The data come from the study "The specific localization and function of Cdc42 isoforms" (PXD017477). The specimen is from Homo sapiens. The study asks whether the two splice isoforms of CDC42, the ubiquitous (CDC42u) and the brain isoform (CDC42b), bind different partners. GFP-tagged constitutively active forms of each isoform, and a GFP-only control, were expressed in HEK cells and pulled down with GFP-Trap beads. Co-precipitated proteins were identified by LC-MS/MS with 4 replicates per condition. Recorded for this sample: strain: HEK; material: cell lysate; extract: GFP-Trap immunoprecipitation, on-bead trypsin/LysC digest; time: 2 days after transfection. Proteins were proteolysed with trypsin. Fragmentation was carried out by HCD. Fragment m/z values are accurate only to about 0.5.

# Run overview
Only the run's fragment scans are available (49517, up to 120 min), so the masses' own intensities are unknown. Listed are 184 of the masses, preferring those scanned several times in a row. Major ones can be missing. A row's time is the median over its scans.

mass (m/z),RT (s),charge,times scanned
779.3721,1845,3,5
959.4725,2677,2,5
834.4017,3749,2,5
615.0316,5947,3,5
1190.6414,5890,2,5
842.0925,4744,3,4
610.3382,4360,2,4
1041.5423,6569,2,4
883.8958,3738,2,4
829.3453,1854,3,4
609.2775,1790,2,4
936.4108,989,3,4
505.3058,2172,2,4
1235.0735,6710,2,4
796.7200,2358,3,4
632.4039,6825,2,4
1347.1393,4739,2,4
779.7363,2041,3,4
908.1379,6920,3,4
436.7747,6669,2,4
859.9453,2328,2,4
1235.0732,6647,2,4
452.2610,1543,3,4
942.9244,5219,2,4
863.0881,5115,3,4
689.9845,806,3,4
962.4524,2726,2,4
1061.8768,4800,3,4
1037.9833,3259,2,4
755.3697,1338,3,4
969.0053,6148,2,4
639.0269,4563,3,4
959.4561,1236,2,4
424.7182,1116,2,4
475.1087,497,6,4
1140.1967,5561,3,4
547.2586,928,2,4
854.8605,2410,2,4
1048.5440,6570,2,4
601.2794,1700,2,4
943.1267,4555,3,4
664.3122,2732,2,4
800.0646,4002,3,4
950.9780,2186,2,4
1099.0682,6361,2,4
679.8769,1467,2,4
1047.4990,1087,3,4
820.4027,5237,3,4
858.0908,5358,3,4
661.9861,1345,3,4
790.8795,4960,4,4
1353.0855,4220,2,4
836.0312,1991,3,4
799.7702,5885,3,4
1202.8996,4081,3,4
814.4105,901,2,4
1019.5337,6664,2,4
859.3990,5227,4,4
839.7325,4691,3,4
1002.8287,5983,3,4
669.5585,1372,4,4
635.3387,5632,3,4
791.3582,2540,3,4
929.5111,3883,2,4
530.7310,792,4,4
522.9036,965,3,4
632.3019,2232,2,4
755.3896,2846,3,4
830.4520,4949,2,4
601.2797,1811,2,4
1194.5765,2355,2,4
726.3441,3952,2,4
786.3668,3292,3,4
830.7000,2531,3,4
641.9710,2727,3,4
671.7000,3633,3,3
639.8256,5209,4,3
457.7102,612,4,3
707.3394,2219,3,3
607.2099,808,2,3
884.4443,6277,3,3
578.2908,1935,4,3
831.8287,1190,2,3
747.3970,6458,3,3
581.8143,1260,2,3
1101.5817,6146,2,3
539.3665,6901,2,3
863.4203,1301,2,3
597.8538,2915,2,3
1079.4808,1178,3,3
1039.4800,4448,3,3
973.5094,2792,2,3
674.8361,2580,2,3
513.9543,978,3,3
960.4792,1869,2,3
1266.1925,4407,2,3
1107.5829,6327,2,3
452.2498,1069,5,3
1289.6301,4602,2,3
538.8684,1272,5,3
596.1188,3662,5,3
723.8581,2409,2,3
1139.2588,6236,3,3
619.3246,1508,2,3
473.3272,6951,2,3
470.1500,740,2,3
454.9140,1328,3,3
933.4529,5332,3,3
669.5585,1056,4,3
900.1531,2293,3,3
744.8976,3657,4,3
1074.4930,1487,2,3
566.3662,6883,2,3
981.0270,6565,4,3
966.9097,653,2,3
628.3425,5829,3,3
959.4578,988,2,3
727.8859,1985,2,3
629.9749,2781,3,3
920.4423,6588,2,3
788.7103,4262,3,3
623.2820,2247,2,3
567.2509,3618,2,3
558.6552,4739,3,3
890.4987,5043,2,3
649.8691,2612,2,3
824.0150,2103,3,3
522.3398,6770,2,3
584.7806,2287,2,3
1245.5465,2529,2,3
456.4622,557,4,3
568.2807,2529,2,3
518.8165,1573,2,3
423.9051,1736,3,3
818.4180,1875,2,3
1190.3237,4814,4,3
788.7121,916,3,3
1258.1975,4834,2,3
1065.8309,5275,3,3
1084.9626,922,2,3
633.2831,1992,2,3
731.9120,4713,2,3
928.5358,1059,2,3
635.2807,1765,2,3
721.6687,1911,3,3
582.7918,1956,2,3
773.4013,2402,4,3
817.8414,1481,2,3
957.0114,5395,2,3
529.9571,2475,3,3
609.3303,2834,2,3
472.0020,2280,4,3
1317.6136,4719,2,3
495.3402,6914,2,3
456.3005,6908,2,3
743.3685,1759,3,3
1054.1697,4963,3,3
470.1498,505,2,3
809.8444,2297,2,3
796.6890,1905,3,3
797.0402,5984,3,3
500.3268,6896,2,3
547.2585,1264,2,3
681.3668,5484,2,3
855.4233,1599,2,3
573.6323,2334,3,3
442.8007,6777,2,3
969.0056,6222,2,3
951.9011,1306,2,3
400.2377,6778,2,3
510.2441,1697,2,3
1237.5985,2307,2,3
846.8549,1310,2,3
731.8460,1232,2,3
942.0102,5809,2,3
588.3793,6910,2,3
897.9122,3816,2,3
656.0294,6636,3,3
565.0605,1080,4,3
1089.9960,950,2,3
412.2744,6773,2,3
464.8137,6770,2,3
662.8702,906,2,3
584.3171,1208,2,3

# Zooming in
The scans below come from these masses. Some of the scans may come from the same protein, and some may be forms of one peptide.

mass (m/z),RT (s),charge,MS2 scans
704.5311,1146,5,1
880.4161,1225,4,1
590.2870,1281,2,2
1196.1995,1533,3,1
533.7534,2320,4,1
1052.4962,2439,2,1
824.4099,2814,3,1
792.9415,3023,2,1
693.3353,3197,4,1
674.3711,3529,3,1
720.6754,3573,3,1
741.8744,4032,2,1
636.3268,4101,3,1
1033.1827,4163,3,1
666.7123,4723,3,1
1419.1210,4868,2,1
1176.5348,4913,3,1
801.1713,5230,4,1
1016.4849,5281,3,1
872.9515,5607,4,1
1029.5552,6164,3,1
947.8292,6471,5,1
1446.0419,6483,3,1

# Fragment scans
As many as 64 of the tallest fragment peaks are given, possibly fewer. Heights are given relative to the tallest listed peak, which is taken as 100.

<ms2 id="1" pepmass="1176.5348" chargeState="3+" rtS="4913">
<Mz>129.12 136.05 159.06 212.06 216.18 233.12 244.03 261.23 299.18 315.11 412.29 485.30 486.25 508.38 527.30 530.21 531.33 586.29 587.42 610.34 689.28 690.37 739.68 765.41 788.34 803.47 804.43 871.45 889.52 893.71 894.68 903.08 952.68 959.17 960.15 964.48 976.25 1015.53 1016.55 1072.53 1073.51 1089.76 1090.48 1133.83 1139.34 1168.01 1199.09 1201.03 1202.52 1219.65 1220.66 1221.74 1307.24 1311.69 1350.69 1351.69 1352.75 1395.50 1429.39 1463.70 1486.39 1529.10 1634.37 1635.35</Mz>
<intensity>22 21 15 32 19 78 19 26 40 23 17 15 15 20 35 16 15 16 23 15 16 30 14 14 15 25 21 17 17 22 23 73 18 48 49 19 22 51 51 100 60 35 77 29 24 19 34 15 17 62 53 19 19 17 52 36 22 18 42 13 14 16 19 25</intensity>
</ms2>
Proposed peptides: {"LFPNSLDQTDMHGDSEYNIMFGPDICGPGTKK": "90%"}
Source protein: Calreticulin (CALR, P27797)
Annotation: 530.21 y5 | 587.42 y6 +G | 690.37 y7 +C | 803.47 y8 +I | 1015.53 y10 +PD | 508.38 y10 2+ | 1072.53 y11 +G | 1219.65 y12 +F | 610.34 y12 2+ | 1350.69 y13 +M | 1463.70 y14 +I | 1133.83 y21 2+ | 1199.09 y22 2+ +M | 1307.24 y24 2+ +TD | 1529.10 y28 2+ | 1634.37 y30 2+ +PN | 261.23 b2 +LF | 894.68 b16 2+ | 976.25 b17 2+ +Y | 1089.76 b19 2+ +NI | 129.12 y1-H2O | 1202.52 y12-NH3 | 233.12 a2 | 136.05 immonium Y | 1073.51 y11 isotope | 1220.66 y12 isotope | 1351.69 y13 isotope

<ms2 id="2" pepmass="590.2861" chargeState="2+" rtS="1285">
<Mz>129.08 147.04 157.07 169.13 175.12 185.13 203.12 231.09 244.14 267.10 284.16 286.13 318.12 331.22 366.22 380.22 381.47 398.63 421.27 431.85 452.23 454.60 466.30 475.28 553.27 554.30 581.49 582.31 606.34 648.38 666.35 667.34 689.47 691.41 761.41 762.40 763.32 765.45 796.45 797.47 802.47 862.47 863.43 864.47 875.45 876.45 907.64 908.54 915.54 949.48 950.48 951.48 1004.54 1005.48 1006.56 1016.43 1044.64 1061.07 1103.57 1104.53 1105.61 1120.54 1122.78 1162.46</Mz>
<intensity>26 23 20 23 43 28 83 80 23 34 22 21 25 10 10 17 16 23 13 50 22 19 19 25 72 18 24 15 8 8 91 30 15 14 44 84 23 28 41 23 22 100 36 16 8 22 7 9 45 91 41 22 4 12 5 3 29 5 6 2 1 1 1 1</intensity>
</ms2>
Proposed peptides: {"TESPVLTSSCR": "90%"}
Source protein: Protein unc-45 homolog A (UNC45A, Q9H3U1)
Annotation: 175.12 y1 +R | 452.23 y4 +SSC | 553.27 y5 +T | 666.35 y6 +L | 765.45 y7 +V | 862.47 y8 +P | 431.85 y8 2+ | 949.48 y9 +S | 475.28 y9 2+ | 231.09 b2 +TE | 318.12 b3 +S | 1005.48 b10 | 157.07 y1-H2O | 648.38 y6-H2O | 203.12 a2 | 581.49 parent-H2O 2+ | 554.30 y5 isotope | 667.34 y6 isotope | 863.43 y8 isotope | 950.48 y9 isotope | 1006.56 b10 isotope

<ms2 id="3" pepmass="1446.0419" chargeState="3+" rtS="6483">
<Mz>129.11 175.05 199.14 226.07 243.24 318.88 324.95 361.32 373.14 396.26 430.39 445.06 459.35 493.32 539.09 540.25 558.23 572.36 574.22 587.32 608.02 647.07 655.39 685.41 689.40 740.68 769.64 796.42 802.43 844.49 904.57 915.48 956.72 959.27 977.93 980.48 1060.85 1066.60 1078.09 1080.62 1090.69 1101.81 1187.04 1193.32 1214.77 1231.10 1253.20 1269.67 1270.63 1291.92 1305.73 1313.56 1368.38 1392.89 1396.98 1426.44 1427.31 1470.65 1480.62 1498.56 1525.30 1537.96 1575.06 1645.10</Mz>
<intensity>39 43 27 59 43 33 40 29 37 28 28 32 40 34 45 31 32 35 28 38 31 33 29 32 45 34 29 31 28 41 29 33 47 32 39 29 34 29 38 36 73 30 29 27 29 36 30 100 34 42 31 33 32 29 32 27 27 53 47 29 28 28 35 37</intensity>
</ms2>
Proposed peptides: {"KQNEQEQAELDGTSGLAELDPEPTNPFQPIASVIIENEGK": "90%"}
Source protein: ADP-ribosylation factor-like protein 13B (ARL13B, Q3SXY8)
Annotation: 689.40 y6 | 802.43 y7 +I | 1269.67 y12 | 1090.69 y20 2+ | 1313.56 b11 | 1396.98 b26 2+ | 1470.65 b27 2+ +F | 1525.30 b28-H2O 2+ | 129.11 y1-H2O or b2 2+ | 1270.63 y12 isotope

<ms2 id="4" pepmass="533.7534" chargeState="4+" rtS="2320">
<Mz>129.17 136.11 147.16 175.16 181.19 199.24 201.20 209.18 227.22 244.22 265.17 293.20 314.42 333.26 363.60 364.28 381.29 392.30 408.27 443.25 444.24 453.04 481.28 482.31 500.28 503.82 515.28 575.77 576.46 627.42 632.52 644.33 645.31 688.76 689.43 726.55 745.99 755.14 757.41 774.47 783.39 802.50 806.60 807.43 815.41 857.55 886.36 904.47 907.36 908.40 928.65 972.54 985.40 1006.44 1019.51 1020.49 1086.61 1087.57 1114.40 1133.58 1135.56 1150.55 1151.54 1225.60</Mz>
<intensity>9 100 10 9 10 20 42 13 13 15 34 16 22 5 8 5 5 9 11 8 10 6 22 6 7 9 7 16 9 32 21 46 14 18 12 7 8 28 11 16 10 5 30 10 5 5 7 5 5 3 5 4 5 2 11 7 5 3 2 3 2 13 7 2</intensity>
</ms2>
Proposed peptides: {"YEDICPSTHNMDVPNIKR": "90%"}
Source protein: Eukaryotic translation initiation factor 5A-1 (EIF5A, P63241) (or a close relative)
Annotation: 175.16 y1 +R | 627.42 y5 | 314.42 y5 2+ | 726.55 y6 +V | 972.54 y8 +MD | 1086.61 y9 +N | 755.14 y13 2+ | 503.82 y13 3+ | 806.60 y14 2+ +C | 575.77 y15 3+ +I | 985.40 y17 2+ +ED | 293.20 b2 +YE | 147.16 b2 2+ | 408.27 b3 +D | 745.99 y13-H2O 2+ | 265.17 a2 | 136.11 immonium Y | 1087.57 y9 isotope

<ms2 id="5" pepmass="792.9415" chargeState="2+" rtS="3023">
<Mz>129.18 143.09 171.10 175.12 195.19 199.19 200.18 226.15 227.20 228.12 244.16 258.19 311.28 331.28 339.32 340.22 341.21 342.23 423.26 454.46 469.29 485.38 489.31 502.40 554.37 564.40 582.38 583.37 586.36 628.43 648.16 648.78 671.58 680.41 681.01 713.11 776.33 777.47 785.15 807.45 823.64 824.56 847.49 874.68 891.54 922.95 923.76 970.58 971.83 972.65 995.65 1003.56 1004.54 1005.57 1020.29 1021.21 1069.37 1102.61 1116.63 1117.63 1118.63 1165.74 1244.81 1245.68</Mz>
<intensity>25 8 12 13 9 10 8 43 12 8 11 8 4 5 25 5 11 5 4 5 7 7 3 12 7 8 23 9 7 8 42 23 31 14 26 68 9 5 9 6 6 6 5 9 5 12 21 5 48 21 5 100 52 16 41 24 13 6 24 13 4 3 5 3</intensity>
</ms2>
Proposed peptides: {"AGDPKLPVLYQVER": "99%"}
Source protein: Acyl-coenzyme A thioesterase 8 (ACOT8, O14734)
Annotation: 175.12 y1 +R | 807.45 y6 | 1003.56 y8 +PV | 502.40 y8 2+ | 1116.63 y9 +L | 1244.81 y10 +K | 671.58 y11 2+ +P | 129.18 b2 +AG | 244.16 b3 +D | 341.21 b4 +P | 469.29 b5 +K | 582.38 b6 +L | 891.54 b9 +PVL | 226.15 b3-H2O | 564.40 b6-H2O | 1165.74 b11-NH3 | 554.37 a6 | 583.37 b6 isotope | 1004.54 y8 isotope | 1117.63 y9 isotope | 1245.68 y10 isotope

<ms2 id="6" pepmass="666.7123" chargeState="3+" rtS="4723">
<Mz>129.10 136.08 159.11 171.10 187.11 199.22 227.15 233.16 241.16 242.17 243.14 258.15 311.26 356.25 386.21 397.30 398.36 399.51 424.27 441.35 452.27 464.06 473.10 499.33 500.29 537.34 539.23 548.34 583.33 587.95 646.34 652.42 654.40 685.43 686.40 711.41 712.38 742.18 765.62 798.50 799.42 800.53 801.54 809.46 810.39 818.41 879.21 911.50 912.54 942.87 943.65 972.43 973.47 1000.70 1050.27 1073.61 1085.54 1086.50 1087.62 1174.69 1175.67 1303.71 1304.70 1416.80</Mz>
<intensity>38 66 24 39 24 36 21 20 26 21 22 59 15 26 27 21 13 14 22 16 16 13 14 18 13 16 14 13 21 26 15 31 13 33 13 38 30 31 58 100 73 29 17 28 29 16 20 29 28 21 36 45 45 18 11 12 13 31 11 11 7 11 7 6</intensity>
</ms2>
Proposed peptides: {"LGANILLETFKIHEMIR": "99%"}
Source protein: Fanconi anemia group I protein (FANCI, Q9NVI1)
Annotation: 548.34 y4 | 685.43 y5 +H | 798.50 y6 +I | 1073.61 y8 +FK | 1174.69 y9 +T | 587.95 y9 2+ | 1303.71 y10 +E | 652.42 y10 2+ | 1416.80 y11 +L | 473.10 y11 3+ | 765.62 y12 2+ +L | 879.21 y14 2+ +NI | 171.10 b2 +LG | 356.25 b4 +AN | 452.27 b5-NH3 | 441.35 a5 | 686.40 y5 isotope | 1175.67 y9 isotope | 1304.70 y10 isotope

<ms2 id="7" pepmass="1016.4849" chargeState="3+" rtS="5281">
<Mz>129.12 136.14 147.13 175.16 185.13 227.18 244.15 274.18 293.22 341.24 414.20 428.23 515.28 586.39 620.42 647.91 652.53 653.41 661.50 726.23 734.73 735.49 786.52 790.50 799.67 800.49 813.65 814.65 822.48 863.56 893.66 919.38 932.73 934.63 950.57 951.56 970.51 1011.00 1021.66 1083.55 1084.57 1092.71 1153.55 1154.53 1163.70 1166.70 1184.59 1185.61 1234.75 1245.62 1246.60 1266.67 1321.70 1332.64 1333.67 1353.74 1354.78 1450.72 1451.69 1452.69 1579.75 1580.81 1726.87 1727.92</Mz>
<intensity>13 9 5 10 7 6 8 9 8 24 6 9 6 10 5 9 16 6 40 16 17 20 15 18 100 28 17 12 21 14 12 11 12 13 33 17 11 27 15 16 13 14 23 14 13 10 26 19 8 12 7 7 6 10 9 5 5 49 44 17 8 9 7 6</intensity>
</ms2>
Proposed peptides: {"AYYRGDIMITHFEPSISFEGLCNEVR": "90%"}
Source protein: Protein kinase C iota type (PRKCI, P41743)
Annotation: 175.16 y1 +R | 274.18 y2 +V | 620.42 y5 +CNE | 919.38 y8 +EGL | 1153.55 y10 +SF | 1266.67 y11 +I | 1353.74 y12 +S | 1450.72 y13 +P | 1579.75 y14 +E | 1726.87 y15 +F | 970.51 b8 | 1083.55 b9 +I | 1184.59 b10 +T | 1321.70 b11 +H | 734.73 b12 2+ +F | 799.67 b13 2+ +E | 822.48 b7-NH3 | 661.50 b11 2+ or b17 3+ | 726.23 b6 or y13 2+ | 790.50 y7 or y14 2+ | 136.14 immonium Y | 1084.57 b9 isotope | 1154.53 y10 isotope | 1185.61 b10 isotope | 1354.78 y12 isotope | 1451.69 y13 isotope | 1580.81 y14 isotope | 1727.92 y15 isotope

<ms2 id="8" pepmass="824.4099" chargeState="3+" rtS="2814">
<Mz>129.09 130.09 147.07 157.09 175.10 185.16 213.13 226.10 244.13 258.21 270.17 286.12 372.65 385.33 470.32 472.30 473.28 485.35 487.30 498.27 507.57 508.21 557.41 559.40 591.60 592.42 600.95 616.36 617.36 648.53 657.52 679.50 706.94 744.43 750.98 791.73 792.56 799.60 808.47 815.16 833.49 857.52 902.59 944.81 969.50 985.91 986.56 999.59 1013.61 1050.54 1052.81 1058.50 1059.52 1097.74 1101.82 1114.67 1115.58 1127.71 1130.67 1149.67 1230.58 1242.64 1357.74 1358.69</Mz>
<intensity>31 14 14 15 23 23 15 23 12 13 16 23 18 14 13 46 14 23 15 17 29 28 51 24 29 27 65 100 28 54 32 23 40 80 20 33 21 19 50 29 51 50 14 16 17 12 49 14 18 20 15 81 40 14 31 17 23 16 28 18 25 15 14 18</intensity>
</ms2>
Proposed peptides: {"EENLQENSQEVGTYMLLKFAK": "50%", "GVWSGEYSFEKEEELVELLAR via the M+1 peak": "10%"}
The evidence is split between these peptides.
Source protein: Alanine--glyoxylate aminotransferase 2, mitochondrial (AGXT2, Q9BYV1), if the peptide is right
Annotation (first sequence): 147.07 y1 +K | 1013.61 y8 | 507.57 y8 2+ | 1114.67 y9 +T | 1050.54 y18 2+ | 857.52 b7 | 600.95 b10 2+ +SQE | 1357.74 b12 +VG | 679.50 b12 2+ | 1127.71 b19 2+ | 129.09 y1-H2O

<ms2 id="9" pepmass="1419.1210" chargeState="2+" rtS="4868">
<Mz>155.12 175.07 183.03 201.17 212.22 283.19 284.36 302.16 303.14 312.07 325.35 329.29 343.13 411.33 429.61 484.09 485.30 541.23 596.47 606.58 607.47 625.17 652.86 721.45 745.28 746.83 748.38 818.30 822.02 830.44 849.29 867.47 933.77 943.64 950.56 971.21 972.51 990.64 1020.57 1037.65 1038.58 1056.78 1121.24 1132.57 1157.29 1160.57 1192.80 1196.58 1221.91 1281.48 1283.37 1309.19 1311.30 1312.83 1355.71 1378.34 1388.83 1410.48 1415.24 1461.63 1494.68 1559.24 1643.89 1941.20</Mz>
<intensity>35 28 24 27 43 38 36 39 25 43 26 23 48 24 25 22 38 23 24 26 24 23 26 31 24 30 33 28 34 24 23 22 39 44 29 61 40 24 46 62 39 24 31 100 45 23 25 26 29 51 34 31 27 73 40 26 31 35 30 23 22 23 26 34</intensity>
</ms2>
Proposed peptides: {"YPSFTSSGSCSSMSDPGLNTGGWNIAGR via the M+1 peak": "60%"}
Source protein: GATOR2 complex protein WDR59 (WDR59, Q6PJI9), if the peptide is right
Annotation: 175.07 y1 +R | 830.44 y8 | 1312.83 y13 | 1121.24 y23 2+ | 596.47 b5 | 1410.48 parent-NH3 2+

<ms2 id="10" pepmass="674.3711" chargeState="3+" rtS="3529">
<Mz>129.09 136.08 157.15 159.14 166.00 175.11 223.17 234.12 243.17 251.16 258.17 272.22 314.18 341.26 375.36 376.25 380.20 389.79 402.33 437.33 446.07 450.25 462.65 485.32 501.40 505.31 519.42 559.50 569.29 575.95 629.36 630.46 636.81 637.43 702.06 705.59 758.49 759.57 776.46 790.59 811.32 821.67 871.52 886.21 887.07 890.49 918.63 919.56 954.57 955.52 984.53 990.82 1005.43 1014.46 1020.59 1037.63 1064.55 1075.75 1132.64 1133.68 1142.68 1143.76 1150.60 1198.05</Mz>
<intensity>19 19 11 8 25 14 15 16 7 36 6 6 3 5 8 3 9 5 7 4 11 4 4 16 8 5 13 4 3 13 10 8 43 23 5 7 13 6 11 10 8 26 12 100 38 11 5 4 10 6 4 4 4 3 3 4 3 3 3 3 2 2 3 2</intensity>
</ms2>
Proposed peptides: {"IHEMIRQEILEQVLNR": "99%"}
Source protein: Fanconi anemia group I protein (FANCI, Q9NVI1)
Annotation: 175.11 y1 +R | 402.33 y3 +LN | 501.40 y4 +V | 629.36 y5 +Q | 758.49 y6 +E | 871.52 y7 +L | 984.53 y8 +I | 821.67 y13 2+ | 886.21 y14 2+ +E | 954.57 y15 2+ +H | 636.81 y15 3+ | 251.16 b2 +IH | 380.20 b3 +E | 1037.63 b8 | 519.42 b8 2+ | 1150.60 b9 +I | 575.95 b9 2+ | 157.15 y1-H2O | 272.22 y2-NH3 | 234.12 b2-NH3 | 890.49 b7-H2O | 1132.64 b9-H2O | 223.17 a2 | 759.57 y6 isotope

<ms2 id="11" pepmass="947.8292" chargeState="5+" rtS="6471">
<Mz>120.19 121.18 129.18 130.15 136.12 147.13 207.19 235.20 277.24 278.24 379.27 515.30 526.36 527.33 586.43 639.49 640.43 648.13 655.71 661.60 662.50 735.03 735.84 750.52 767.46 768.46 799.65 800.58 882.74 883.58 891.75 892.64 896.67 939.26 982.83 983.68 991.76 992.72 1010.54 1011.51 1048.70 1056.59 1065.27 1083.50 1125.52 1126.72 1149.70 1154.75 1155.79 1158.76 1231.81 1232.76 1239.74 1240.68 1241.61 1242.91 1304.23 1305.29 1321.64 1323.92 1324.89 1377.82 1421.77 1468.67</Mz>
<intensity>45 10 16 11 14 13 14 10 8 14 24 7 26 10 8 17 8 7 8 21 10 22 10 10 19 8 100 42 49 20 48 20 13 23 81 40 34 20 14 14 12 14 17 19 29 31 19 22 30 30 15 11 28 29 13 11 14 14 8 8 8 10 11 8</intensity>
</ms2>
Proposed peptides: {"AYYRGDIMITHFEPSISFEGLCNEVRD[-18.0106]M[+15.9949]CSFDNEQLFTMK": "10%", "AYYRGDIMITHFEPSISFEGLCNEVRDM[+15.9949]CS[-18.0106]FDNEQLFTMK": "10%", "AYYRGDIMITHFEPSISFEGLCNE[-18.0106]VRDM[+15.9949]CSFDNEQLFTMK": "10%"}
The peaks do not settle the modification site.
Source protein: Protein kinase C iota type (PRKCI, P41743), if the peptide is right
Annotation (first sequence): 147.13 y1 +K | 278.24 y2 +M | 379.27 y3 +T | 526.36 y4 +F | 639.49 y5 +L | 767.46 y6 +Q | 896.67 y7 +E | 1010.54 y8 +N | 1125.52 y9 +D | 1154.75 y19 2+ | 1239.74 y21 2+ +GL | 1304.23 y22 2+ +E | 1377.82 y23 2+ +F | 235.20 b2 +AY | 1083.50 b9 | 1321.64 b11 +TH | 661.60 b11 2+ | 1468.67 b12 +F | 735.03 b12 2+ | 799.65 b13 2+ +E | 891.75 b15 2+ +PS | 991.76 b17 2+ +IS | 1065.27 b18 2+ +F | 882.74 b23 3+ | 1242.91 b32 3+ | 129.18 y1-H2O | 207.19 a2 | 120.19 immonium F | 136.12 immonium Y | 527.33 y4 isotope | 640.43 y5 isotope | 768.46 y6 isotope

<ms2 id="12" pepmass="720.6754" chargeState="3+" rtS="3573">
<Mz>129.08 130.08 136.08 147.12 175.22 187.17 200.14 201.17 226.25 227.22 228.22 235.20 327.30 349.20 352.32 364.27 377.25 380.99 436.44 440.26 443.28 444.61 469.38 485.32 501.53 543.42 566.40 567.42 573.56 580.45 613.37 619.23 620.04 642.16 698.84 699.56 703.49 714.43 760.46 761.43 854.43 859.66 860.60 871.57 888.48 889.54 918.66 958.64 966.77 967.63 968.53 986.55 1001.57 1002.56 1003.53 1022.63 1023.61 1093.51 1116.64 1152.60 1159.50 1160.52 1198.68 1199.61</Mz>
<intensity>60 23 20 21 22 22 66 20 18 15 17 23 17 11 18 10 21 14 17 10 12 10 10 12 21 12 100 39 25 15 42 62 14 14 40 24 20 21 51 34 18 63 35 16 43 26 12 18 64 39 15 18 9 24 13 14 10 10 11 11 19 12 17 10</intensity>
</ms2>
Proposed peptides: {"LGC[+31.9898]HPQTGFADIQGHPFFR": "35%"}
Source protein: Protein kinase C iota type (PRKCI, P41743), if the peptide is right
Annotation: 175.22 y1 +R | 469.38 y3 +FF | 235.20 y3 2+ | 566.40 y4 +P | 703.49 y5 +H | 352.32 y5 2+ | 760.46 y6 +G | 380.99 y6 2+ | 888.48 y7 +Q | 1001.57 y8 +I | 501.53 y8 2+ | 1116.64 y9 +D | 859.66 y15 2+ | 573.56 y15 3+ | 619.23 y16 3+ +H | 443.28 b4 | 1159.50 b11 | 580.45 b11 2+ | 871.57 y7-NH3 | 567.42 y4 isotope | 889.54 y7 isotope | 1160.52 b11 isotope

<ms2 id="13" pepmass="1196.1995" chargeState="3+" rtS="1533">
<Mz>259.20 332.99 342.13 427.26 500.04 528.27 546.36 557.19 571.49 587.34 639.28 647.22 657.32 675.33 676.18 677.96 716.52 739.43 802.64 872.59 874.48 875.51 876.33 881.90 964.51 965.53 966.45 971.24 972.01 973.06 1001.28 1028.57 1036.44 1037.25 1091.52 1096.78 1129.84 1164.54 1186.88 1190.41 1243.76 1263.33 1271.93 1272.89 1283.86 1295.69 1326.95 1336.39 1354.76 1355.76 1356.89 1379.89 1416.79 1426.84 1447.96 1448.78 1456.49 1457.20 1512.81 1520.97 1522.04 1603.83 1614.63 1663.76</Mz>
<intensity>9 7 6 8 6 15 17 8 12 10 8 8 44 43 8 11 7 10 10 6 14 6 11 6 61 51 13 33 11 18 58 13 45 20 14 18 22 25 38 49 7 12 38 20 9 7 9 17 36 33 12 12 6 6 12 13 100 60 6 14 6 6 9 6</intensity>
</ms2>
Proposed peptides: {"SGGGTGEEPGSQGLNGEAGPEDSTRETPSQ[+0.9840]ENGPTAK": "25%", "SGGGTGEEPGSQGLNGEAGPEDSTRETPSQENGPTAK via the M+1 peak": "20%", "SGGGTGEEPGSQGLN[+0.9840]GEAGPEDSTRETPSQENGPTAK": "20%", "SGGGTGEEPGSQGLNGEAGPEDSTRETPSQEN[+0.9840]GPTAK": "10%"}
Source protein: Protein phosphatase 1G (PPM1G, O15355), if the peptide is right
Annotation (first sequence): 587.34 y6 | 716.52 y7 +E | 1603.83 y15 | 802.64 y15 2+ | 973.06 y18 2+ +PED | 1001.28 y19 2+ +G | 1186.88 y23 2+ | 1243.76 y24 2+ +L | 1271.93 y25 2+ +G | 1336.39 y26 2+ +Q | 1379.89 y27 2+ +S | 1456.49 y29 2+ +PG | 1520.97 y30 2+ +E | 259.20 b4 | 546.36 b7 +TGE | 675.33 b8 +E | 1164.54 b25 2+ | 1263.33 y25-H2O 2+ | 342.13 b5-H2O | 528.27 b7-H2O | 657.32 b8-H2O | 647.22 a8 | 1190.41 parent-H2O 3+ | 676.18 b8 isotope

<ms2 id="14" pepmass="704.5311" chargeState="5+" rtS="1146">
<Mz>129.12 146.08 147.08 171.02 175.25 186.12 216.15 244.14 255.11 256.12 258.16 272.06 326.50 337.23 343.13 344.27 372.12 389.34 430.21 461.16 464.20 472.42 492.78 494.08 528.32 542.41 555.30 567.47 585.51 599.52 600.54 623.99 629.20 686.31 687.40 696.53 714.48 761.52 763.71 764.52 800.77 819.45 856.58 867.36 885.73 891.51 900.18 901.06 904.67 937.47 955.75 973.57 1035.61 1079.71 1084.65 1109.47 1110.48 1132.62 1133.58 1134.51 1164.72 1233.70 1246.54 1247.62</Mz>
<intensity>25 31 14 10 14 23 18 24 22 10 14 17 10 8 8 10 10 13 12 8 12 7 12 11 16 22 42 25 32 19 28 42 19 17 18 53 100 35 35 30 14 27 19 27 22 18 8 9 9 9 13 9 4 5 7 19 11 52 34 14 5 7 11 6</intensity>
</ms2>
Proposed peptides: {"NRGSGFGHNGVDGN[+0.9840]GVGQSQAGSGSTPSEPHPVLEK": "60%", "NRGSGFGHN[+0.9840]GVDGNGVGQSQAGSGSTPSEPHPVLEK": "10%", "N[+0.9840]RGSGFGHNGVDGNGVGQSQAGSGSTPSEPHPVLEK": "10%"}
The peaks do not settle the modification site.
Source protein: YTH domain-containing family protein 2 (YTHDF2, Q9Y5A9)
Annotation (first sequence): 389.34 y3 +LEK | 585.51 y5 +PV | 819.45 y7 +PH | 1035.61 y9 +SE | 1132.62 y10 +P | 1233.70 y11 +T | 761.52 y15 2+ | 904.67 y18 2+ +SQA | 472.42 b5 | 464.20 b9 2+ | 492.78 b10 2+ +G | 542.41 b11 2+ +V | 714.48 b15 2+ | 763.71 b16 2+ +V | 856.58 b18 2+ +GQ | 900.18 b19 2+ +S | 901.06 b29 3+ | 129.12 y1-H2O | 258.16 y2-H2O | 1133.58 y10 isotope

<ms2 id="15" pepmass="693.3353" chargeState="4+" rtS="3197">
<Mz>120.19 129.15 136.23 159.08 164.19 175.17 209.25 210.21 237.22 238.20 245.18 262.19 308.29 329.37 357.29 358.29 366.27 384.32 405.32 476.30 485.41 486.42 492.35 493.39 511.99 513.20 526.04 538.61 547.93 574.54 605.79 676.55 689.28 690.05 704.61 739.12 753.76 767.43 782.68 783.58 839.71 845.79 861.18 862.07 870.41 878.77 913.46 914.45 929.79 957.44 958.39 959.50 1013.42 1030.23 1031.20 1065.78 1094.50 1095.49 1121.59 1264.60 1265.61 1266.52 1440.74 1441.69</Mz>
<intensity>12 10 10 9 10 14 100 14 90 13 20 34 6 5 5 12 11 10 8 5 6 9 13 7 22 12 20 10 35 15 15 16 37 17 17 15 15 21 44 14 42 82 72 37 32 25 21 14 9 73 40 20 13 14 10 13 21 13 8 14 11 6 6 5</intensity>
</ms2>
Proposed peptides: {"HVFEQASNHPFLVGLHSCFQTESR": "90%"}
Source protein: Protein kinase C iota type (PRKCI, P41743)
Annotation: 175.17 y1 +R | 262.19 y2 +S | 492.35 y4 +TE | 767.43 y6 +FQ | 870.41 y7 +C | 957.44 y8 +S | 1094.50 y9 +H | 547.93 y9 2+ | 1264.60 y11 +GL | 739.12 y13 2+ +LV | 861.18 y15 2+ +PF | 929.79 y16 2+ +H | 1030.23 y18 2+ +SN | 1065.78 y19 2+ +A | 845.79 y22 3+ +FEQ | 878.77 y23 3+ +V | 237.22 b2 +HV | 913.46 b8 | 526.04 b9 2+ +H | 704.61 b12 2+ +PFL | 782.68 b14 2+ +VG | 245.18 y2-NH3 | 366.27 b3-H2O | 209.25 a2 | 485.41 a4 | 384.32 b3 or y6 2+ | 574.54 b10 2+ or y15 3+ | 753.76 y20 3+ or b13 2+ | 120.19 immonium F | 914.45 b8 isotope | 958.39 y8 isotope | 1095.49 y9 isotope | 1265.61 y11 isotope

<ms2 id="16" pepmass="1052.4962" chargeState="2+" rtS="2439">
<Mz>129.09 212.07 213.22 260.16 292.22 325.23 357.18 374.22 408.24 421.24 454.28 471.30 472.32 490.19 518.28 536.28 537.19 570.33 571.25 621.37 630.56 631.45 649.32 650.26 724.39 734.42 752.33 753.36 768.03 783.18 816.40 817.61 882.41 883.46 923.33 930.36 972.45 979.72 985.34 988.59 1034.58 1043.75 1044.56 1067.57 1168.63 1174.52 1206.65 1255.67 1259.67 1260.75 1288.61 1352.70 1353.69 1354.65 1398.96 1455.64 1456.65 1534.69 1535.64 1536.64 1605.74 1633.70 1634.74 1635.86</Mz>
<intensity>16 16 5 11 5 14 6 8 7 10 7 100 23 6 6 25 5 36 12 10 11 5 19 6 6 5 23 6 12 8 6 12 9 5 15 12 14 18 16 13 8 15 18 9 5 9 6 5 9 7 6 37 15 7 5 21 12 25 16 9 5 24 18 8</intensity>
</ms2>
Proposed peptides: {"KYEDICPSTHNMDVPNIK": "90%"}
Source protein: Eukaryotic translation initiation factor 5A-1 (EIF5A, P63241) (or a close relative)
Annotation: 260.16 y2 +IK | 374.22 y3 +N | 471.30 y4 +P | 570.33 y5 +V | 816.40 y7 +MD | 930.36 y8 +N | 1067.57 y9 +H | 1168.63 y10 +T | 1255.67 y11 +S | 1352.70 y12 +P | 1455.64 y13 +C | 988.59 y17 2+ | 292.22 b2 +KY | 421.24 b3 +E | 536.28 b4 +D | 649.32 b5 +I | 752.33 b6 +C | 1174.52 b10 | 1288.61 b11 +N | 1534.69 b13 +MD | 768.03 b13 2+ | 1633.70 b14 +V | 817.61 b14 2+ | 129.09 y1-H2O | 357.18 y3-NH3 | 454.28 y4-NH3 | 518.28 b4-H2O | 734.42 b6-H2O | 621.37 a5 | 724.39 a6 | 1605.74 a14 | 979.72 b17 2+ or y17-H2O 2+ | 1043.75 parent-H2O 2+ | 472.32 y4 isotope | 537.19 b4 isotope | 571.25 y5 isotope | 650.26 b5 isotope | 753.36 b6 isotope | 1353.69 y12 isotope | 1456.65 y13 isotope | 1535.64 b13 isotope | 1634.74 b14 isotope

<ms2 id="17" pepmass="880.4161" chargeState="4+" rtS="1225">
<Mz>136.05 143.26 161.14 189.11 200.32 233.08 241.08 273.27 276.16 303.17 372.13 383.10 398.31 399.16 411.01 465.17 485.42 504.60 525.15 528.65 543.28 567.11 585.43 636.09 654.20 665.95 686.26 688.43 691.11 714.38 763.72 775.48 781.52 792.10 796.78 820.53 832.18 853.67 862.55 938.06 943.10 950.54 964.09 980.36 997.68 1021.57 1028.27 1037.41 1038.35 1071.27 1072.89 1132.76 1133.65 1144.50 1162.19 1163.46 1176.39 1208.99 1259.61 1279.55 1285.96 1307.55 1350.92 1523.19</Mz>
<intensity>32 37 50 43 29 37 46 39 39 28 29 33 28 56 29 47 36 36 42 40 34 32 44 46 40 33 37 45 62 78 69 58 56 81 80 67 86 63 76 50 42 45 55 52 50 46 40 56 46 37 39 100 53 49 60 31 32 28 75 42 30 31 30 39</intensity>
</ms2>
Proposed peptides: {"NRGSGFGHN[+0.9840]GVDGNGVGQSQAGSGSTPSEPHPVLEK": "50%", "NRGSGFGHNGVDGN[+0.9840]GVGQSQAGSGSTPSEPHPVLEK": "25%"}
The peaks do not settle the modification site.
Source protein: YTH domain-containing family protein 2 (YTHDF2, Q9Y5A9), if the peptide is right
Annotation (first sequence): 276.16 y2 +EK | 585.43 y5 +PVL | 136.05 b2 2+ +NR | 714.38 b15 2+ | 964.09 b20 2+ | 1028.27 b22 2+ +AG | 1285.96 b28 2+ | 1350.92 b29 2+ +E | 372.13 y3-NH3 | 1208.99 y25-H2O 2+ | 398.31 b4-NH3 or b8-H2O 2+

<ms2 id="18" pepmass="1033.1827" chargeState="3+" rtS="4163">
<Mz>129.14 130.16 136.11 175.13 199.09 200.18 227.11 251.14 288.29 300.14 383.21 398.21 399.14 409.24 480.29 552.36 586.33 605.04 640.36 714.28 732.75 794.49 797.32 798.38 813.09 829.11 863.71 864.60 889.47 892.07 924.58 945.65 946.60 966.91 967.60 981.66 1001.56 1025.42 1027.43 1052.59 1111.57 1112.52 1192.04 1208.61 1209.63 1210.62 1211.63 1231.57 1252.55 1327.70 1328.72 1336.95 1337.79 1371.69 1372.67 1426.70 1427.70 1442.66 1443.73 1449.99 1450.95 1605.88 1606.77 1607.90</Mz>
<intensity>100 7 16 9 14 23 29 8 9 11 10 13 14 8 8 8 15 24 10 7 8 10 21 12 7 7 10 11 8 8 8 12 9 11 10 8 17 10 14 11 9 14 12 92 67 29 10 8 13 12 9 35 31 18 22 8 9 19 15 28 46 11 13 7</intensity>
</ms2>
Proposed peptides: {"AKPEPDILEEEKIYAYPSNITSETGFR": "90%"}
Source protein: Transmembrane protein 192 (TMEM192, Q8IY95)
Annotation: 175.13 y1 +R | 480.29 y4 +TGF | 797.32 y7 +TSE | 399.14 y7 2+ | 1111.57 y10 +SNI | 1208.61 y11 +P | 605.04 y11 2+ | 1371.69 y12 +Y | 1442.66 y13 +A | 1605.88 y14 +Y | 1336.95 y23 2+ | 1449.99 y25 2+ +PE | 966.91 y25 3+ | 200.18 b2 +AK | 864.60 b8 | 945.65 b16 2+ | 794.49 y14-H2O 2+ | 1327.70 y23-H2O 2+ | 409.24 b4-NH3 | 398.21 a4 | 1027.43 parent-H2O 3+ | 136.11 immonium Y | 798.38 y7 isotope | 1209.63 y11 isotope | 1443.73 y13 isotope | 1606.77 y14 isotope

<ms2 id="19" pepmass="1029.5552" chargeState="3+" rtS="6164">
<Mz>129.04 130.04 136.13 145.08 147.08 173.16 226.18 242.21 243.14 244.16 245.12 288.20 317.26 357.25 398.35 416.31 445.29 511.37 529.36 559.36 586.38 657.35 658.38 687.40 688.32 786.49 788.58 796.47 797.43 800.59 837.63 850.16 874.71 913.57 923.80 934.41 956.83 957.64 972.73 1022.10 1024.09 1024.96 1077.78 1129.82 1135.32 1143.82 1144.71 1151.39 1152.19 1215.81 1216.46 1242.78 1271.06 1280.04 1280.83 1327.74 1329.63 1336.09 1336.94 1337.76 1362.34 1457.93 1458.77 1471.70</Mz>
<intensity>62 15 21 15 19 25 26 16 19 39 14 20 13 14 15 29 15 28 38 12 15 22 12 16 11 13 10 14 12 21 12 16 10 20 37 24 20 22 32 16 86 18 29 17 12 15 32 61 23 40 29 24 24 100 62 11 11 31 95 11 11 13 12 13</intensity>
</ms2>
Proposed peptides: {"TADKLQEFLQTLREGDLTNLLQNQAVK": "99%"}
Source protein: Fanconi anemia group I protein (FANCI, Q9NVI1)
Annotation: 147.08 y1 +K | 317.26 y3 +AV | 445.29 y4 +Q | 559.36 y5 +N | 687.40 y6 +Q | 800.59 y7 +L | 913.57 y8 +L | 850.16 y15 2+ | 1077.78 y19 2+ | 1151.39 y20 2+ +F | 1215.81 y21 2+ +E | 1280.04 y22 2+ +Q | 1336.09 y23 2+ +L | 1457.93 y25 2+ +DK | 173.16 b2 +TA | 288.20 b3 +D | 416.31 b4 +K | 529.36 b5 +L | 657.35 b6 +Q | 786.49 b7 +E | 837.63 b14 2+ | 923.80 b16 2+ +GD | 129.04 y1-H2O | 398.35 b4-H2O | 511.37 b5-H2O | 1135.32 b20-H2O 2+ | 145.08 a2 | 658.38 b6 isotope

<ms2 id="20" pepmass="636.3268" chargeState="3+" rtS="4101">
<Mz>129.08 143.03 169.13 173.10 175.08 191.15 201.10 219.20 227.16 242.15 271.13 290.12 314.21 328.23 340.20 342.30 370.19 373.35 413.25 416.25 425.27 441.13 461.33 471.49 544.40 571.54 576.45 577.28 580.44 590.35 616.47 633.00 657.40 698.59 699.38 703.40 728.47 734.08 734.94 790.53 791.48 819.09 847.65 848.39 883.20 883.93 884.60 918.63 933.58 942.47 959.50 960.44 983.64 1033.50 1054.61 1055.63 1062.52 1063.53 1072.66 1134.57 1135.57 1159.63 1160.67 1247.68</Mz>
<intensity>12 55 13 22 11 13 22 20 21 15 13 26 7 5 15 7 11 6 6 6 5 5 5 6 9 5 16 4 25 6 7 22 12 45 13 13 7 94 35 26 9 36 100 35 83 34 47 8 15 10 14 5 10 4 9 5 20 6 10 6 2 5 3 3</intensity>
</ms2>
Proposed peptides: {"AAAGGLAMLTSMRPTLCSR": "90%"}
Source protein: Protein unc-45 homolog A (UNC45A, Q9H3U1)
Annotation: 175.08 y1 +R | 290.12 y5 2+ | 576.45 y10 2+ | 633.00 y11 2+ +L | 698.59 y12 2+ +M | 734.08 y13 2+ +A | 790.53 y14 2+ +L | 819.09 y15 2+ +G | 847.65 y16 2+ +G | 883.20 y17 2+ +A | 918.63 y18 2+ +A | 143.03 b2 +AA | 271.13 b4 +AG | 328.23 b5 +G | 441.13 b6 +L | 616.47 b13 2+ | 461.33 y4-NH3 | 1033.50 y9-NH3 | 1134.57 y10-NH3 | 1247.68 y11-NH3 | 413.25 a6 | 1135.57 y10-NH3 isotope

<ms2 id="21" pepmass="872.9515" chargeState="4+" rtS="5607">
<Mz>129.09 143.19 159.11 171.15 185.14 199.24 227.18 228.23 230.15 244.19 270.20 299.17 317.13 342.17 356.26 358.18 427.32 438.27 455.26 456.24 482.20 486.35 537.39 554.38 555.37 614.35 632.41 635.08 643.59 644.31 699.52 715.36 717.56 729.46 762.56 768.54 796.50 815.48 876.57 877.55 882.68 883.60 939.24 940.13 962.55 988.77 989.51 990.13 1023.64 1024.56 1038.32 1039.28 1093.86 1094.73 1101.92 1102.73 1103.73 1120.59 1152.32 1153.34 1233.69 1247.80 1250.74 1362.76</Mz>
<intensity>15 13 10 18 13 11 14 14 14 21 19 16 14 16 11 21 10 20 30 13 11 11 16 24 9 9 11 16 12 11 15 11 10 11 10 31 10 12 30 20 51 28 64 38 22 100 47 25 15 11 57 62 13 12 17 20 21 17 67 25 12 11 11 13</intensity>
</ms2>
Proposed peptides: {"AVGNIVTGTDEQTQVVLNCDALSHFPALLTHPK": "90%"}
Source protein: Importin subunit alpha-3 (KPNA4, O00629)
Annotation: 244.19 y2 +PK | 482.20 y4 +TH | 876.57 y8 | 1023.64 y9 +F | 1247.80 y11 +SH | 882.68 y16 2+ | 939.24 y17 2+ +L | 988.77 y18 2+ +V | 1038.32 y19 2+ +V | 1152.32 y21 2+ +TQ | 171.15 b2 +AV | 228.23 b3 +G | 342.17 b4 +N | 455.26 b5 +I | 554.38 b6 +V | 1233.69 b24 2+ | 129.09 y1-H2O | 227.18 y2-NH3 | 438.27 b5-NH3 | 537.39 b6-NH3 | 796.50 b9-NH3 | 143.19 a2 | 427.32 a5 | 555.37 b6 isotope | 877.55 y8 isotope | 1024.56 y9 isotope

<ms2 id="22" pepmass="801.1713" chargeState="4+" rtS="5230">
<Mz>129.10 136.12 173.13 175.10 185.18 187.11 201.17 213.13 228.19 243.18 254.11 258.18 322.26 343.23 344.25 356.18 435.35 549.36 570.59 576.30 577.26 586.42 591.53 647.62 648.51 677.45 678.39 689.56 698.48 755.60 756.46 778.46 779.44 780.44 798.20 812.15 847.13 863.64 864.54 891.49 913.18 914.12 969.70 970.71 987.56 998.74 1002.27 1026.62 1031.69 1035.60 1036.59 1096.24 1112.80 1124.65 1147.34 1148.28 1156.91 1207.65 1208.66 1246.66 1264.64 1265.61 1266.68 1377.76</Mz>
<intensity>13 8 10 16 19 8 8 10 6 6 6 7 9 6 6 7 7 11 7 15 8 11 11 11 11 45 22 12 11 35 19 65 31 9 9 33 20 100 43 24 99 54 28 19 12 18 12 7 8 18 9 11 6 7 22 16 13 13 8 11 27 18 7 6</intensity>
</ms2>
Proposed peptides: {"RAAAYNLVQHGITNLCVIGGDGSLTGANIFR": "90%"}
Source protein: ATP-dependent 6-phosphofructokinase, liver type (PFKL, P17858)
Annotation: 175.10 y1 +R | 322.26 y2 +F | 435.35 y3 +I | 549.36 y4 +N | 677.45 y6 +GA | 778.46 y7 +T | 891.49 y8 +L | 1035.60 y10 +GS | 1207.65 y12 +GD | 1264.64 y13 +G | 847.13 y17 2+ | 228.19 b2 +RA | 987.56 b9 | 1124.65 b10 +H | 591.53 b11 2+ +G | 698.48 b13 2+ +IT | 755.60 b14 2+ +N | 812.15 b15 2+ +L | 863.64 b16 2+ +C | 913.18 b17 2+ +V | 969.70 b18 2+ +I | 1026.62 b20 2+ +GG | 1112.80 b22 2+ +DG | 1246.66 y13-H2O | 1002.27 y20-H2O 2+ | 1147.34 b23-H2O 2+ | 129.10 a1 | 689.56 y14 2+ or b13-H2O 2+ | 136.12 immonium Y | 678.39 y6 isotope | 779.44 y7 isotope | 1036.59 y10 isotope | 1208.66 y12 isotope | 1265.61 y13 isotope

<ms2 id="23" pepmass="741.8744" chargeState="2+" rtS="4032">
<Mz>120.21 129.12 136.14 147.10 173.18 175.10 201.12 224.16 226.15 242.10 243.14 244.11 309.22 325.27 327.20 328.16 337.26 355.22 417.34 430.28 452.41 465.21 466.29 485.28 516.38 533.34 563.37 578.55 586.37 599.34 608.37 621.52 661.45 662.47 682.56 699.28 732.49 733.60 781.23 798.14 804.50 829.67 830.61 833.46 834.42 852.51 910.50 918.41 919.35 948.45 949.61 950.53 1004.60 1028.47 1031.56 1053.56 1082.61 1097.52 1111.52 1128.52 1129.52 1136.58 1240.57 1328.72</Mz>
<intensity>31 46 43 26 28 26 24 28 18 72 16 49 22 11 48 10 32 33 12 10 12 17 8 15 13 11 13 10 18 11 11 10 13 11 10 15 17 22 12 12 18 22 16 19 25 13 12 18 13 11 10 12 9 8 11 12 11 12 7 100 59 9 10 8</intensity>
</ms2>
Proposed peptides: {"PGSLPLNAEACWPK": "90%"}
Source protein: Hydroxymethylglutaryl-CoA synthase, cytoplasmic (HMGCS1, Q01581)
Annotation: 147.10 y1 +K | 244.11 y2 +P | 430.28 y3 +W | 533.34 y4 +C | 804.50 y7 +AEA | 918.41 y8 +N | 1031.56 y9 +L | 516.38 y9 2+ | 1128.52 y10 +P | 621.52 y11 2+ +L | 1328.72 y12 +S | 242.10 b3 +PGS | 355.22 b4 +L | 950.53 b10 | 1053.56 b11 +C | 129.12 y1-H2O | 226.15 y2-H2O | 586.37 y5-H2O | 1111.52 y10-NH3 | 224.16 b3-H2O | 337.26 b4-H2O | 661.45 b7-H2O | 732.49 b8-H2O | 327.20 a4 | 919.35 y8 isotope | 1129.52 y10 isotope

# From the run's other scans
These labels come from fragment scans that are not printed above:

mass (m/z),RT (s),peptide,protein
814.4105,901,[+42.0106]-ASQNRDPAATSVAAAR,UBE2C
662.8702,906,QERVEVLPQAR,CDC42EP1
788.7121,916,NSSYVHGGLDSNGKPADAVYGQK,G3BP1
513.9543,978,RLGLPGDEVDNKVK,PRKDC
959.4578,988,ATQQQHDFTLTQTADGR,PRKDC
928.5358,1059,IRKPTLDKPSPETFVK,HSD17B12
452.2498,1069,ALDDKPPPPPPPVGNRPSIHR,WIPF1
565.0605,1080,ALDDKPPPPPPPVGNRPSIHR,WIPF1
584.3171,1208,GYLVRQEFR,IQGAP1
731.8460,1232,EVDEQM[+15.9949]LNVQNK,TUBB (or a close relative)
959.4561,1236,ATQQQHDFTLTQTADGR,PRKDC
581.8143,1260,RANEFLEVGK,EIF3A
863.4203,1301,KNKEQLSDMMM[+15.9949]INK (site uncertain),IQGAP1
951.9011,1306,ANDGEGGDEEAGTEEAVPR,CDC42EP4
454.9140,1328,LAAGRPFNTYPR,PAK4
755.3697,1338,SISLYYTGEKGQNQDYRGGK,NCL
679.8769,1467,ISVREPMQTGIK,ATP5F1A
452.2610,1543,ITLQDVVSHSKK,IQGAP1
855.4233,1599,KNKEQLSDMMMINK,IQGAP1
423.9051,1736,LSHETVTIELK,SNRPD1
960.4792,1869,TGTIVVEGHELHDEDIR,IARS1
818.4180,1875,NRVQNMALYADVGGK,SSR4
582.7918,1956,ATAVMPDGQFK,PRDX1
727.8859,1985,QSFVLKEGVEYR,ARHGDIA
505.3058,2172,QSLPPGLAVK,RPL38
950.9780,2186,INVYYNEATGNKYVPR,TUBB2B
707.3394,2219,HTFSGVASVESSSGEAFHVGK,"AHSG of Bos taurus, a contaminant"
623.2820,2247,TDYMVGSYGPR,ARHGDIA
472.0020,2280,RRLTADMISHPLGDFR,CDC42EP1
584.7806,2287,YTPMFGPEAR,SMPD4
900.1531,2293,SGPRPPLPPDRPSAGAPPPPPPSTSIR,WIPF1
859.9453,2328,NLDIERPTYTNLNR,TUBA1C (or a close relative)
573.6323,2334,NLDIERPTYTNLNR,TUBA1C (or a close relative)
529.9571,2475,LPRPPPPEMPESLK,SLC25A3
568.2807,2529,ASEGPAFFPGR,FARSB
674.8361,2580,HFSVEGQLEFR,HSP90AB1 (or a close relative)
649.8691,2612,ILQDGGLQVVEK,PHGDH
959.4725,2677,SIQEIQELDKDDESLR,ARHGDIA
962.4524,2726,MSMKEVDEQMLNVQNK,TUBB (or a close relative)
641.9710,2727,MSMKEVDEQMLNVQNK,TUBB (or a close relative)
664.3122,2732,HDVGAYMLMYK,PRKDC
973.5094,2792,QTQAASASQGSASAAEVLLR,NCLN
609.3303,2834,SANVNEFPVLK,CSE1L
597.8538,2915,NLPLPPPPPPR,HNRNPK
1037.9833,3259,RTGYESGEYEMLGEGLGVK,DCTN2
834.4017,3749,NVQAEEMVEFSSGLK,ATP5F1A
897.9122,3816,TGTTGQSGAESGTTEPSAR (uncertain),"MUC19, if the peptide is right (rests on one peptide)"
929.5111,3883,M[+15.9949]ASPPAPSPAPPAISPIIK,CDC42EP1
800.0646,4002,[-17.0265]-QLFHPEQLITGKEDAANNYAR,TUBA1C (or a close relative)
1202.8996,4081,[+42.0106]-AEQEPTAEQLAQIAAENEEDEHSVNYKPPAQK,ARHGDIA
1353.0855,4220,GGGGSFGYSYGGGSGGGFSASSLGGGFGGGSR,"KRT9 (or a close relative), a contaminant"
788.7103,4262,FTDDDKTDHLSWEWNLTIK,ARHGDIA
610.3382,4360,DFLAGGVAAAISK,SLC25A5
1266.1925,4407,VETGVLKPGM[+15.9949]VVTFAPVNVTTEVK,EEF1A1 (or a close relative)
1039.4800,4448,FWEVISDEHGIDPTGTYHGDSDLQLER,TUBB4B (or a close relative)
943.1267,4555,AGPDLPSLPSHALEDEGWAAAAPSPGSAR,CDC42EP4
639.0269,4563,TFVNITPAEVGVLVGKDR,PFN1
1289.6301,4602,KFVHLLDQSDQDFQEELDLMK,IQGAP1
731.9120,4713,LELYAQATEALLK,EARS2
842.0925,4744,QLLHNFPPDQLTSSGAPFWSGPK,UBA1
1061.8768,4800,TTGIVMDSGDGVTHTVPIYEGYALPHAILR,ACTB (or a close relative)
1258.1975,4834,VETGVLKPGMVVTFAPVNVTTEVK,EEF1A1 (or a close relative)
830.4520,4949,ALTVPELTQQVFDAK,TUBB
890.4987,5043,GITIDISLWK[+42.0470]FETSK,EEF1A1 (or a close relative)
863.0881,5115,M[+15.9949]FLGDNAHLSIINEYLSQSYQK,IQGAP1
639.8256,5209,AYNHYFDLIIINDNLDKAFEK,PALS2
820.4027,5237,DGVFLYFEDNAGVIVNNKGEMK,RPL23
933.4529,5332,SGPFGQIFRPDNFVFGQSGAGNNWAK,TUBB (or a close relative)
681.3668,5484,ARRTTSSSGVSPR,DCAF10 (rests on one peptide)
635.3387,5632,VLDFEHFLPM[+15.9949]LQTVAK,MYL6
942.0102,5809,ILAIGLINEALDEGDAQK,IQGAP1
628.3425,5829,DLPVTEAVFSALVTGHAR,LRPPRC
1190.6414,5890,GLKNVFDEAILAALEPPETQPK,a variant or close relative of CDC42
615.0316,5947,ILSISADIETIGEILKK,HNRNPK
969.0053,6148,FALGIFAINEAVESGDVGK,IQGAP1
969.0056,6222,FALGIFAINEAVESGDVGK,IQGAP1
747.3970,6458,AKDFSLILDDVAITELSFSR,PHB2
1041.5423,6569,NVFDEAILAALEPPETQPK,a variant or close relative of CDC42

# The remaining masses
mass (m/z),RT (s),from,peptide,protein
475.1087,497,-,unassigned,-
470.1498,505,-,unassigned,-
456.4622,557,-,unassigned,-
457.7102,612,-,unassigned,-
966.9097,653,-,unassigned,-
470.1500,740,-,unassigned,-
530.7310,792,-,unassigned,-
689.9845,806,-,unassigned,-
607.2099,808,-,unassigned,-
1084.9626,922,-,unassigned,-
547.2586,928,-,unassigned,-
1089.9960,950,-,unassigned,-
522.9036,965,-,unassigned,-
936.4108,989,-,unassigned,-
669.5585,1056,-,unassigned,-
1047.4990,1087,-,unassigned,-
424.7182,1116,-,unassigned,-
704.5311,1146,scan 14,NRGSGFGHNGVDGN[+0.9840]GVGQSQAGSGSTPSEPHPVLEK (site uncertain),YTHDF2
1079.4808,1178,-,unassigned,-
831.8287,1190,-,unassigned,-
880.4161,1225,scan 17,NRGSGFGHN[+0.9840]GVDGNGVGQSQAGSGSTPSEPHPVLEK (only a guess),"YTHDF2, if the peptide is right"
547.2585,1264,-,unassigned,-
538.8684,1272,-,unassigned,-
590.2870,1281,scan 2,TESPVLTSSCR,UNC45A
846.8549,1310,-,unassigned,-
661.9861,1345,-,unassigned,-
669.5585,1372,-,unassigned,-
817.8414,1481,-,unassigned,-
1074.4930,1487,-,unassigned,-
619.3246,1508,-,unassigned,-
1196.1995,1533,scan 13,SGGGTGEEPGSQGLNGEAGPEDSTRETPSQ[+0.9840]ENGPTAK (only a guess),"PPM1G, if the peptide is right"
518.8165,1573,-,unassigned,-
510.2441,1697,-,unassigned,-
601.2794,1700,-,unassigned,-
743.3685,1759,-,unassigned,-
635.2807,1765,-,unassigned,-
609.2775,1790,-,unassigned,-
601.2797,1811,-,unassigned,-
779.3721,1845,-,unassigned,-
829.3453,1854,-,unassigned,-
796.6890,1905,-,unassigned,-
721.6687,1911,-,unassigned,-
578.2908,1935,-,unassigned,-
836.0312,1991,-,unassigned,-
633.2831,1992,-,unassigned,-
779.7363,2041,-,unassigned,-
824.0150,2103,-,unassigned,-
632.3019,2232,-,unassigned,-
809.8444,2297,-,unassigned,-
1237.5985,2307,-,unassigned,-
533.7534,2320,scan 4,YEDICPSTHNMDVPNIKR,EIF5A (or a close relative)
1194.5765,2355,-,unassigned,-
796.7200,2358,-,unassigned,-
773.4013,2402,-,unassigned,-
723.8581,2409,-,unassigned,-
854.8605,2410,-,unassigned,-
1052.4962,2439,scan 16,KYEDICPSTHNMDVPNIK,EIF5A (or a close relative)
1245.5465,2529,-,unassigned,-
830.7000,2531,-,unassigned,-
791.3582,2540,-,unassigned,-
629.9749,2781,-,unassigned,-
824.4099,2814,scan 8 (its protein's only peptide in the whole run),EENLQENSQEVGTYMLLKFAK (only a guess),"AGXT2, if the peptide is right (rests on one peptide)"
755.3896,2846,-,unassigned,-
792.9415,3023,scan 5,AGDPKLPVLYQVER,ACOT8
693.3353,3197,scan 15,HVFEQASNHPFLVGLHSCFQTESR,PRKCI
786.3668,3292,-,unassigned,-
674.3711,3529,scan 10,IHEMIRQEILEQVLNR,FANCI
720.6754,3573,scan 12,LGC[+31.9898]HPQTGFADIQGHPFFR (only a guess),"PRKCI, if the peptide is right"
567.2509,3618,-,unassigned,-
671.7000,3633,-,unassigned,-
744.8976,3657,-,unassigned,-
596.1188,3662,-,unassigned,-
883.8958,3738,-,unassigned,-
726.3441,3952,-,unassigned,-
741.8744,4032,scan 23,PGSLPLNAEACWPK,HMGCS1
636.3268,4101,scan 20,AAAGGLAMLTSMRPTLCSR,UNC45A
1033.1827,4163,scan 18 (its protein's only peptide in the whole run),AKPEPDILEEEKIYAYPSNITSETGFR,TMEM192 (rests on one peptide)
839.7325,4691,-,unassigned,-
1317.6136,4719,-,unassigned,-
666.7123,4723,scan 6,LGANILLETFKIHEMIR,FANCI
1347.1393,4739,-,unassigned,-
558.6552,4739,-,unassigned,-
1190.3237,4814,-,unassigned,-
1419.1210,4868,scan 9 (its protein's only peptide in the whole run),YPSFTSSGSCSSMSDPGLNTGGWNIAGR via the M+1 peak (uncertain),"WDR59, if the peptide is right (rests on one peptide)"
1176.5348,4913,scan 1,LFPNSLDQTDMHGDSEYNIMFGPDICGPGTKK,CALR
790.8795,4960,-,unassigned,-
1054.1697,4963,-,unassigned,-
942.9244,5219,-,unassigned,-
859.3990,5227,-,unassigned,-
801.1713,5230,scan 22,RAAAYNLVQHGITNLCVIGGDGSLTGANIFR,PFKL
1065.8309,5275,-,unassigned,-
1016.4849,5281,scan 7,AYYRGDIMITHFEPSISFEGLCNEVR,PRKCI
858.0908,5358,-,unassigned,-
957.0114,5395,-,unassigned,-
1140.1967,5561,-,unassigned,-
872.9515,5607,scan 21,AVGNIVTGTDEQTQVVLNCDALSHFPALLTHPK,KPNA4
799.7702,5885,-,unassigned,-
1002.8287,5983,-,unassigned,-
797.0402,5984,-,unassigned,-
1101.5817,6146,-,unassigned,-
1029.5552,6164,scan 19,TADKLQEFLQTLREGDLTNLLQNQAVK,FANCI
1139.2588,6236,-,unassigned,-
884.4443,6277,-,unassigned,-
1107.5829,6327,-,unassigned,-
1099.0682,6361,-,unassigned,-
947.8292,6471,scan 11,AYYRGDIMITHFEPSISFEGLCNEVRD[-18.0106]M[+15.9949]CSFDNEQLFTMK (only a guess),"PRKCI, if the peptide is right"
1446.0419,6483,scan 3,KQNEQEQAELDGTSGLAELDPEPTNPFQPIASVIIENEGK,ARL13B
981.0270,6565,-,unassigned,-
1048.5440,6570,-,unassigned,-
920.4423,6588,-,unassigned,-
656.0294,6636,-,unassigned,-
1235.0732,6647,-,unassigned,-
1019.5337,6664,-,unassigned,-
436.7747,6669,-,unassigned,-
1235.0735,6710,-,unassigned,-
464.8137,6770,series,"likely a PEG-type polymer or detergent, in a series 44.026 Da apart in neutral mass",-
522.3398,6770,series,"likely a PEG-type polymer or detergent, in a series 44.026 Da apart in neutral mass",-
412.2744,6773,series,"likely a PEG-type polymer or detergent, in a series 44.026 Da apart in neutral mass",-
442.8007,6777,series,"likely a PEG-type polymer or detergent, in a series 44.026 Da apart in neutral mass",-
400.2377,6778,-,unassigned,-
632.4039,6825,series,"likely a PEG-type polymer or detergent, in a series 44.026 Da apart in neutral mass",-
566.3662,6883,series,"likely a PEG-type polymer or detergent, in a series 44.026 Da apart in neutral mass",-
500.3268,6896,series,"likely a PEG-type polymer or detergent, in a series 44.026 Da apart in neutral mass",-
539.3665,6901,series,"likely a PEG-type polymer or detergent, in a series 44.026 Da apart in neutral mass",-
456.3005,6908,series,"likely a PEG-type polymer or detergent, in a series 44.026 Da apart in neutral mass",-
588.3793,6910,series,"likely a PEG-type polymer or detergent, in a series 44.026 Da apart in neutral mass",-
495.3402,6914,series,"likely a PEG-type polymer or detergent, in a series 44.026 Da apart in neutral mass",-
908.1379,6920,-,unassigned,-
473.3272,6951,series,"likely a PEG-type polymer or detergent, in a series 44.026 Da apart in neutral mass",-

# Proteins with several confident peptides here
- Scans 2 and 20: 2 peptides of Protein unc-45 homolog A (UNC45A, Q9H3U1). These scans cover residues 654-664 and 837-855 of its 944 residues.
- Scans 4 and 16: 2 peptides of Eukaryotic translation initiation factor 5A-1 (EIF5A, P63241). These scans cover residues 68-86 of its 154 residues. Each could also come from a close relative.
- Scans 6, 10 and 19: 3 peptides of Fanconi anemia group I protein (FANCI, Q9NVI1). These scans cover residues 13-39 and 421-447 of its 1328 residues.
- Scans 7 and 15: 2 peptides of Protein kinase C iota type (PRKCI, P41743). These scans cover residues 30-55 and 304-327 of its 596 residues. Scans 11 and 12 may belong here too.